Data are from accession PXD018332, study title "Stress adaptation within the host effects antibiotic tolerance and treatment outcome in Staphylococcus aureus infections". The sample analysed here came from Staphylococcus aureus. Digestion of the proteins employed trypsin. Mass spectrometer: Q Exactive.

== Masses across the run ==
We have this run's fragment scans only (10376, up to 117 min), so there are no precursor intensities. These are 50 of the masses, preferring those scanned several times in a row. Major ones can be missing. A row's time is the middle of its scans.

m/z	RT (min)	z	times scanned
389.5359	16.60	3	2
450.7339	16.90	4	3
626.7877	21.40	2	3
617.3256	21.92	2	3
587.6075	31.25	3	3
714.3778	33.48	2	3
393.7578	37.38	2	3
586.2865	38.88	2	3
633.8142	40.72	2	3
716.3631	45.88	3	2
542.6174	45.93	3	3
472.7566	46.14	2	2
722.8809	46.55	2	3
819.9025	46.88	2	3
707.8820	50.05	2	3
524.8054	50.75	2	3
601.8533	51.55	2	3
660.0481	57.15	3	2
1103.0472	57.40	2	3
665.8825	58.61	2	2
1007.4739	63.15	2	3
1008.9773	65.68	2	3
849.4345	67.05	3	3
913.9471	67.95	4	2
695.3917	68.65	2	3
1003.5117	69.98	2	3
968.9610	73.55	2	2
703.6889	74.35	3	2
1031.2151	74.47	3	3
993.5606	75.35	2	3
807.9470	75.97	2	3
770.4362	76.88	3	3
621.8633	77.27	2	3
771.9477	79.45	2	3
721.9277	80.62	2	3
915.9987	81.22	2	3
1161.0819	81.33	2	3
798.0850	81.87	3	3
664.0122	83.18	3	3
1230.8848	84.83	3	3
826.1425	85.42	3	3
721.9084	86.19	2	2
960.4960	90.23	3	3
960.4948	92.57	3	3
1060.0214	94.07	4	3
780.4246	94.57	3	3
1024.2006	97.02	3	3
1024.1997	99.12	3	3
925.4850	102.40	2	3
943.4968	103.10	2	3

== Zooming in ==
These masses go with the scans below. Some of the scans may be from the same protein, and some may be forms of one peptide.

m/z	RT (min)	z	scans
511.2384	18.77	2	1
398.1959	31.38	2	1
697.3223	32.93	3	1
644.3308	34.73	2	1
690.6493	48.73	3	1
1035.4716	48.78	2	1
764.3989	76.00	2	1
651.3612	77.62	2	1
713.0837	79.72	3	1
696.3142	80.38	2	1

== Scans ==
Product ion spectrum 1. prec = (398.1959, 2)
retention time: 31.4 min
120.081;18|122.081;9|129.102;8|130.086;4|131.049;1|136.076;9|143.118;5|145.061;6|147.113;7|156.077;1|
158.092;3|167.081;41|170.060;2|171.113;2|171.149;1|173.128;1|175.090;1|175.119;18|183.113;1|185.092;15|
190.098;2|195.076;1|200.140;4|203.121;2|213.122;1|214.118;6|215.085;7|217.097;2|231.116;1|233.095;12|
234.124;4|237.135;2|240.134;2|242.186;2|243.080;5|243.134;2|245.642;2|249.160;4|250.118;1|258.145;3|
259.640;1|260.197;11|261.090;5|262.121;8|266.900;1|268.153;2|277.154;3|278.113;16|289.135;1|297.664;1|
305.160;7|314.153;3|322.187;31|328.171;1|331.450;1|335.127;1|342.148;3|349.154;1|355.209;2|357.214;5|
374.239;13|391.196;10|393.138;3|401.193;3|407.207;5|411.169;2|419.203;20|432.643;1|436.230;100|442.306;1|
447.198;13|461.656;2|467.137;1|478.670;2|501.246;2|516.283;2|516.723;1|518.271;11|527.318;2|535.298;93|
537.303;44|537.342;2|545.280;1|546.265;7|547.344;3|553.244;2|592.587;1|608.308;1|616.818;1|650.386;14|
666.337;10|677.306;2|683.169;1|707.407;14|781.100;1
Peptide: EEYGVAK
Confidence: 65%
Alternatives: other, probability 35%
Protein: Phage protein (SAMEA1029512_02222, A0A2I7Y9B8), if the peptide is right
Peak identities: 129.102 -> y1-H2O | 130.086 -> y1-NH3 | 136.076 -> Y immonium | 147.113 -> y1 | 200.140 -> y2-H2O | 357.214 -> y4-NH3 | 374.239 -> y4 | 537.303 -> y5 | 666.337 -> y6

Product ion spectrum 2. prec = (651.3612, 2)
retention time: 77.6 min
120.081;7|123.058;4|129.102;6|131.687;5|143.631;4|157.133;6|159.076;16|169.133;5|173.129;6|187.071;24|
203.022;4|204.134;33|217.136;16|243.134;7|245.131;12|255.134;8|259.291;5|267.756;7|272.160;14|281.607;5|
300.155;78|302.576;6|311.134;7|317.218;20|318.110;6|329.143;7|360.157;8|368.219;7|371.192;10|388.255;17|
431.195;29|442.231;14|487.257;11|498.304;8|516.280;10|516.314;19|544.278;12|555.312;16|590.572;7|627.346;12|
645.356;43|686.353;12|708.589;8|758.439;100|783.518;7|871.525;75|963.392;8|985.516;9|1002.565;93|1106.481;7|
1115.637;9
Peptide: DAIMLLEQAIGK
Confidence: 99%
Protein: Nuclease SbcCD subunit D (sbcD, A0A641AAQ1)
Peak identities: 129.102 -> y1-H2O | 159.076 -> a2 | 187.071 -> b2 | 204.134 -> y2 | 217.136 -> int. IM-CO | 243.134 -> int. LE | 245.131 -> int. IM | 272.160 -> a3 | 300.155 -> b3 | 311.134 -> int. EQA-H2O | 317.218 -> y3 | 329.143 -> int. EQA | 371.192 -> int. LEQ | 388.255 -> y4 | 431.195 -> b4 | 442.231 -> int. LEQA | 487.257 -> int. MLLE | 516.280 -> a5 | 516.314 -> y5 | 544.278 -> b5 | 627.346 -> y6-H2O | 645.356 -> y6 | 758.439 -> y7 | 871.525 -> y8 | 1002.565 -> y9 | 1115.637 -> y10

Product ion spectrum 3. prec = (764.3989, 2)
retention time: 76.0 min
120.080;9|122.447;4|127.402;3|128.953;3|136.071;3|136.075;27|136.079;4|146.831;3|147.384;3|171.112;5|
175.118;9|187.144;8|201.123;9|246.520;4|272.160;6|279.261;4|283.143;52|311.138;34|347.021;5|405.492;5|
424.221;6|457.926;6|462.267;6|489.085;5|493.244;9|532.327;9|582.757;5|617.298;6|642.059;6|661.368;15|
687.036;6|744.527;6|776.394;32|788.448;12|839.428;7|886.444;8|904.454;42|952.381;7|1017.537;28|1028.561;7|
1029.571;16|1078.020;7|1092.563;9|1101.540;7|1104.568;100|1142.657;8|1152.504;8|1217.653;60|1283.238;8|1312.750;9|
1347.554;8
Peptide: FYLSLQDELMIR
Confidence: 99%
Protein: Protein translocase subunit SecA 1 (secA1, Q99VM2)
Peak identities: 120.080 -> F immonium | 136.075 -> Y immonium | 175.118 -> y1 | 201.123 -> int. LS | 283.143 -> a2 | 311.138 -> b2 | 424.221 -> b3 | 493.244 -> b4-H2O | 532.327 -> y4 | 661.368 -> y5 | 776.394 -> y6 | 886.444 -> y7-H2O | 904.454 -> y7 | 1017.537 -> y8 | 1104.568 -> y9 | 1217.653 -> y10

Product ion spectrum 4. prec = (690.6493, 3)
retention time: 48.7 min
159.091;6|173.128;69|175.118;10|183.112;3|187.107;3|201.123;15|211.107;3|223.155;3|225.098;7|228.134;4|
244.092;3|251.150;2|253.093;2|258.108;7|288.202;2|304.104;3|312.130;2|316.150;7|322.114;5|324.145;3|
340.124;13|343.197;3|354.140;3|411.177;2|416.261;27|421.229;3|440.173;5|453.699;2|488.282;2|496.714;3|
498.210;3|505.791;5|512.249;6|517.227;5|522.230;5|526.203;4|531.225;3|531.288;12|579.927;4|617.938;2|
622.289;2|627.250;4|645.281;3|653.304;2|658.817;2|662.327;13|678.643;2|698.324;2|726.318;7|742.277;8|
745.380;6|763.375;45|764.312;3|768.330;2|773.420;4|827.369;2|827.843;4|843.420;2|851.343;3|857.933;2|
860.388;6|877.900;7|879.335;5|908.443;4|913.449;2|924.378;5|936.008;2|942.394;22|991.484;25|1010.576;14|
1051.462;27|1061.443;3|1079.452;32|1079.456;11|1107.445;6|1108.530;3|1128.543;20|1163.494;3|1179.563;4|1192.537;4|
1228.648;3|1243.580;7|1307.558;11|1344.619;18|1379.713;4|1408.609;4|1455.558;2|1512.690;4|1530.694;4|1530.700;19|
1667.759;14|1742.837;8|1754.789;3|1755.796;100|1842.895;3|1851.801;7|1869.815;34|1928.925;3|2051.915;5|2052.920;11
Peptide: SIDSHWTDHIDTMDQLR
Confidence: 99%
Protein: Protein translocase subunit SecA 1 (secA1, Q99VM2)
Peak identities: 159.091 -> W immonium | 173.128 -> a2 | 175.118 -> y1 | 183.112 -> b2-H2O | 201.123 -> b2 | 223.155 -> int. HI-CO | 225.098 -> int. SH | 244.092 -> int. DQ | 251.150 -> int. HI | 253.093 -> int. DH | 288.202 -> y2 | 316.150 -> b3 | 322.114 -> int. DSH-H2O | 324.145 -> int. HW | 340.124 -> int. DSH | 354.140 -> int. TDH | 411.177 -> int. SHW | 416.261 -> y3 | 522.230 -> b5-H2O | 526.203 -> int. DSHW | 531.225 -> b9-H2O²⁺ | 531.288 -> y4 | 622.289 -> y10²⁺ | 645.281 -> b11-H2O²⁺ | 662.327 -> y5 | 698.324 -> a6 | 726.318 -> b6 | 763.375 -> y6 | 827.369 -> b7 | 827.843 -> b14²⁺ | 860.388 -> y7-H2O | 877.900 -> y14²⁺ | 924.378 -> b8-H2O | 942.394 -> b8 | 991.484 -> y8 | 1051.462 -> a9 | 1061.443 -> b9-H2O | 1079.456 -> b9 | 1128.543 -> y9 | 1192.537 -> b10 | 1243.580 -> y10 | 1307.558 -> b11 | 1344.619 -> y11 | 1408.609 -> b12 | 1512.690 -> y12-H2O | 1530.700 -> y12 | 1667.759 -> y13 | 1754.789 -> y14 | 1851.801 -> y15-H2O | 1869.815 -> y15

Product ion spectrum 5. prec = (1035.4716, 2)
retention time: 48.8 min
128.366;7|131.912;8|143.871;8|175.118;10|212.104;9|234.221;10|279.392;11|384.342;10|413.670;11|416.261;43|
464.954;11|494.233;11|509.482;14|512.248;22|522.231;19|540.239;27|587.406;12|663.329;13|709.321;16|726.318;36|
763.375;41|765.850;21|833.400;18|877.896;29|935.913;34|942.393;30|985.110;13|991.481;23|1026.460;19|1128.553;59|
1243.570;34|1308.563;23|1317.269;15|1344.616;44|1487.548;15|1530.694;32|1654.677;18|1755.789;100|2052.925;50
Same neutral mass as scan 4, at another charge and at about the same time. The peaks in common include that scan's y3, y6, y8, y9, y10, y11, y12 and y14²⁺.
Peptide: SIDSHWTDHIDTMDQLR
Confidence: 99%
Protein: Protein translocase subunit SecA 1 (secA1, Q99VM2)
Peak identities: 175.118 -> y1 | 416.261 -> y3 | 512.248 -> a5 | 522.231 -> b5-H2O | 540.239 -> b5 | 726.318 -> b6 | 763.375 -> y6 | 765.850 -> y12²⁺ | 877.896 -> y14²⁺ | 942.393 -> b8 | 991.481 -> y8 | 1026.460 -> precursor-H2O²⁺ | 1128.553 -> y9 | 1243.570 -> y10 | 1344.616 -> y11 | 1530.694 -> y12 | 1654.677 -> b14

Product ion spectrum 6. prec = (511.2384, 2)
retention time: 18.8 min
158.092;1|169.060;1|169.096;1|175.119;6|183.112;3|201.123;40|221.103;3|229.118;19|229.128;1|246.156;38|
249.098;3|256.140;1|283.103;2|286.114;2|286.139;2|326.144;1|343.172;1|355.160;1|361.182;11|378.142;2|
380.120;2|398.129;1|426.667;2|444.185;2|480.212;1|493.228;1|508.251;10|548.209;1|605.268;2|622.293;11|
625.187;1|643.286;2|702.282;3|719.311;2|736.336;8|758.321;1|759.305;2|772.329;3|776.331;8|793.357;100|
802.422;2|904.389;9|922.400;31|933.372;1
Peptide: VEGNNFDAR
Confidence: 99%
Protein: Protein translocase subunit SecA 1 (secA1, Q99VM2)
Peak identities: 158.092 -> y1-NH3 | 175.119 -> y1 | 201.123 -> a2 | 229.118 -> b2 | 229.128 -> y2-NH3 | 246.156 -> y2 | 286.114 -> int. GNN | 286.139 -> b3 | 343.172 -> y3-H2O | 361.182 -> y3 | 508.251 -> y4 | 605.268 -> y5-NH3 | 622.293 -> y5 | 643.286 -> b6-H2O | 719.311 -> y6-NH3 | 736.336 -> y6 | 793.357 -> y7 | 904.389 -> y8-H2O | 922.400 -> y8

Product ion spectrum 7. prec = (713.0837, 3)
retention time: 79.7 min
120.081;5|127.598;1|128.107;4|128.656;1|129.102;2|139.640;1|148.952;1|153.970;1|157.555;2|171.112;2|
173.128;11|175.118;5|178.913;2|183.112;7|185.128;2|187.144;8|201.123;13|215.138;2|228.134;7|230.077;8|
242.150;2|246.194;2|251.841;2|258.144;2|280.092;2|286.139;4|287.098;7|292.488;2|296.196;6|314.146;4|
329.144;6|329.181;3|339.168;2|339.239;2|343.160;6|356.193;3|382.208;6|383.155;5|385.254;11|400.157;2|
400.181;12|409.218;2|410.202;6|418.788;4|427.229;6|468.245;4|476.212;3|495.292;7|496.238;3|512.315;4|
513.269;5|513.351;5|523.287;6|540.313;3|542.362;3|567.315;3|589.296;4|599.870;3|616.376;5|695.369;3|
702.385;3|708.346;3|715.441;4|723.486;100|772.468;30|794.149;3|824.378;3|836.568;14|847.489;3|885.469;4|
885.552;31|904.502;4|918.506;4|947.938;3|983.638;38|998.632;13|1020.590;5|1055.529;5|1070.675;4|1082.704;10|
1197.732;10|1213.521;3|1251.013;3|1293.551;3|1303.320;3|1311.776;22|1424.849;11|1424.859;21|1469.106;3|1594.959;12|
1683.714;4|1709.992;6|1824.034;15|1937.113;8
Peptide: VTINDGIINDVFIPLKPLR
Confidence: 99%
Protein: Nuclease SbcCD subunit D (sbcD, A0A641AAQ1)
Peak identities: 120.081 -> F immonium | 171.112 -> int. GI | 173.128 -> a2 | 175.118 -> y1 | 183.112 -> b2-H2O | 187.144 -> int. TI-CO | 201.123 -> b2 | 215.138 -> int. TI | 228.134 -> int. IN | 230.077 -> int. ND | 286.139 -> int. DGI | 287.098 -> int. NDG | 296.196 -> b3-H2O | 329.144 -> int. NDV | 329.181 -> int. TIN | 339.239 -> int. PLK | 343.160 -> int. IND | 385.254 -> y3 | 400.181 -> int. INDG | 418.788 -> y7²⁺ | 476.212 -> int. NDVF | 513.351 -> y4 | 695.369 -> b7-H2O | 723.486 -> y6 | 836.568 -> y7 | 983.638 -> y8 | 1055.529 -> b10 | 1082.704 -> y9 | 1197.732 -> y10 | 1311.776 -> y11 | 1424.859 -> y12 | 1594.959 -> y14 | 1709.992 -> y15 | 1824.034 -> y16 | 1937.113 -> y17

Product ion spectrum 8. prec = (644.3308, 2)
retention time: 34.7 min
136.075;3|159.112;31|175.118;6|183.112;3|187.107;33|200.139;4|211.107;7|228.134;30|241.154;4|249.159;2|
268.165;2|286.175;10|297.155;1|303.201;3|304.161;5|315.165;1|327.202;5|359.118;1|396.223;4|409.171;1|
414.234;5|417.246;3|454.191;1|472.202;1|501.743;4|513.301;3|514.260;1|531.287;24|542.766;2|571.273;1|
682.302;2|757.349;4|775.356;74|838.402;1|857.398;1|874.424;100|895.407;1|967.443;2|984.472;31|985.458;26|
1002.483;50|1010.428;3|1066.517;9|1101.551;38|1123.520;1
Peptide: SVVQVEDNIER
Confidence: 99%
Protein: Protein translocase subunit SecA 1 (secA1, Q99VM2)
Peak identities: 159.112 -> a2 | 175.118 -> y1 | 187.107 -> b2 | 200.139 -> int. VQ-CO | 228.134 -> int. VQ | 268.165 -> b3-H2O | 286.175 -> b3 | 304.161 -> y2 | 327.202 -> int. VVQ | 359.118 -> int. EDN | 396.223 -> b4-H2O | 414.234 -> b4 | 417.246 -> y3 | 472.202 -> int. QVED | 501.743 -> y8²⁺ | 513.301 -> b5 | 514.260 -> y4-NH3 | 531.287 -> y4 | 542.766 -> y9-NH3²⁺ | 757.349 -> y6-H2O | 775.356 -> y6 | 857.398 -> y7-NH3 | 874.424 -> y7 | 984.472 -> y8-H2O | 985.458 -> y8-NH3 | 1002.483 -> y8 | 1101.551 -> y9

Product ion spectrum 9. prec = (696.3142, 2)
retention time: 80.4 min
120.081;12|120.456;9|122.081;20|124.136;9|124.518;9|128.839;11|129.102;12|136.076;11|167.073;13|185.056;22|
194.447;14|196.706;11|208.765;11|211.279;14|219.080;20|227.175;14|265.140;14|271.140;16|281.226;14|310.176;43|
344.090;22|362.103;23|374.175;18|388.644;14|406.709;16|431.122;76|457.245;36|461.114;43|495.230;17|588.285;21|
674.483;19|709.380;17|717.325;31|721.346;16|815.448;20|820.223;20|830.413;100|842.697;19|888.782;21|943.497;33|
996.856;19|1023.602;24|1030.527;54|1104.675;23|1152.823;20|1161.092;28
Peptide: DDMSIIEMFYK
Confidence: 99%
Protein: Nuclease SbcCD subunit D (sbcD, A0A641AAQ1)
Peak identities: 120.081 -> F immonium | 129.102 -> y1-H2O | 136.076 -> Y immonium | 219.080 -> int. MS | 227.175 -> int. II | 310.176 -> y2 | 344.090 -> b3-H2O | 362.103 -> b3 | 374.175 -> int. IEM | 406.709 -> y6-H2O²⁺ | 431.122 -> b4-H2O | 457.245 -> y3 | 588.285 -> y4 | 717.325 -> y5 | 830.413 -> y6 | 943.497 -> y7 | 1030.527 -> y8

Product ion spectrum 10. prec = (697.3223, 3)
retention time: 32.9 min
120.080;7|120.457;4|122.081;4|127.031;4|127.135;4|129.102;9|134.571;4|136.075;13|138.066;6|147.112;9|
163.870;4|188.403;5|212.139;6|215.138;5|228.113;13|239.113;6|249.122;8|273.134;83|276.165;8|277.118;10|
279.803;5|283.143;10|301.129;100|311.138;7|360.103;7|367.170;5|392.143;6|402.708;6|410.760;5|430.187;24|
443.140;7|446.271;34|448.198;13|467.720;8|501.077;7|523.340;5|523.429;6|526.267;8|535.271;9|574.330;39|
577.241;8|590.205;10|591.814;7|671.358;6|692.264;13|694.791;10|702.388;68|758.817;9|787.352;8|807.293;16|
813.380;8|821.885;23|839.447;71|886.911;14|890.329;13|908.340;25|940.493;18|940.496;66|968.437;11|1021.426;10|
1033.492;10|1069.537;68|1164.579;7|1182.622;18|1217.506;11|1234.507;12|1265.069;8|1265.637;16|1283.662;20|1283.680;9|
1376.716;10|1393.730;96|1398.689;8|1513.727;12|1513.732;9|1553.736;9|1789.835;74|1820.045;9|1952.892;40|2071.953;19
Peptide: HYFEDDTIETHQQGITR
Confidence: 99%
Protein: Nuclease SbcCD subunit D (sbcD, A0A641AAQ1)
Peak identities: 120.080 -> F immonium | 136.075 -> Y immonium | 215.138 -> int. TI | 239.113 -> int. TH | 249.122 -> int. FE-CO | 273.134 -> a2 | 276.165 -> y2 | 277.118 -> int. FE | 283.143 -> int. YF-CO | 301.129 -> b2 | 311.138 -> int. YF | 360.103 -> int. EDD | 367.170 -> int. THQ | 392.143 -> int. FED | 430.187 -> b3-H2O | 446.271 -> y4 | 448.198 -> b3 | 526.267 -> y9-H2O²⁺ | 535.271 -> y9²⁺ | 574.330 -> y5 | 577.241 -> b4 | 591.814 -> y10²⁺ | 692.264 -> b5 | 694.791 -> b11²⁺ | 702.388 -> y6 | 758.817 -> b12²⁺ | 807.293 -> b6 | 813.380 -> y14-NH3²⁺ | 821.885 -> y14²⁺ | 839.447 -> y7 | 886.911 -> y15-NH3²⁺ | 890.329 -> b7-H2O | 908.340 -> b7 | 940.496 -> y8 | 968.437 -> y16-NH3²⁺ | 1021.426 -> b8 | 1069.537 -> y9 | 1182.622 -> y10 | 1283.662 -> y11 | 1398.689 -> y12 | 1513.727 -> y13 | 1789.835 -> y15 | 1952.892 -> y16

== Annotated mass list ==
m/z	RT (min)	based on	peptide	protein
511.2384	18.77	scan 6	VEGNNFDAR	secA1
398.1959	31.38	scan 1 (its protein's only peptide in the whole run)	EEYGVAK (uncertain)	Phage protein (A0A2I7Y9B8), if the peptide is right (rests on one peptide)
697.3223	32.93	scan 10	HYFEDDTIETHQQGITR	sbcD
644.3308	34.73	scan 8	SVVQVEDNIER	secA1
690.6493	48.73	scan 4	SIDSHWTDHIDTMDQLR	secA1
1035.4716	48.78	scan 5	SIDSHWTDHIDTMDQLR	secA1
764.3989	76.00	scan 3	FYLSLQDELMIR	secA1
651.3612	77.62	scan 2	DAIMLLEQAIGK	sbcD
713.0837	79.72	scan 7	VTINDGIINDVFIPLKPLR	sbcD
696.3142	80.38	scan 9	DDMSIIEMFYK	sbcD

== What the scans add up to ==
- Scans 2, 7, 9 and 10: 4 peptides of Nuclease SbcCD subunit D (sbcD, A0A641AAQ1). These scans cover residues 58-69, 136-152, 245-263 and 336-346 of its 373 residues.
- Scans 3, 4, 5, 6 and 8: 4 peptides of Protein translocase subunit SecA 1 (secA1, Q99VM2). These scans cover residues 543-554, 591-599, 722-738 and 781-791 of its 843 residues.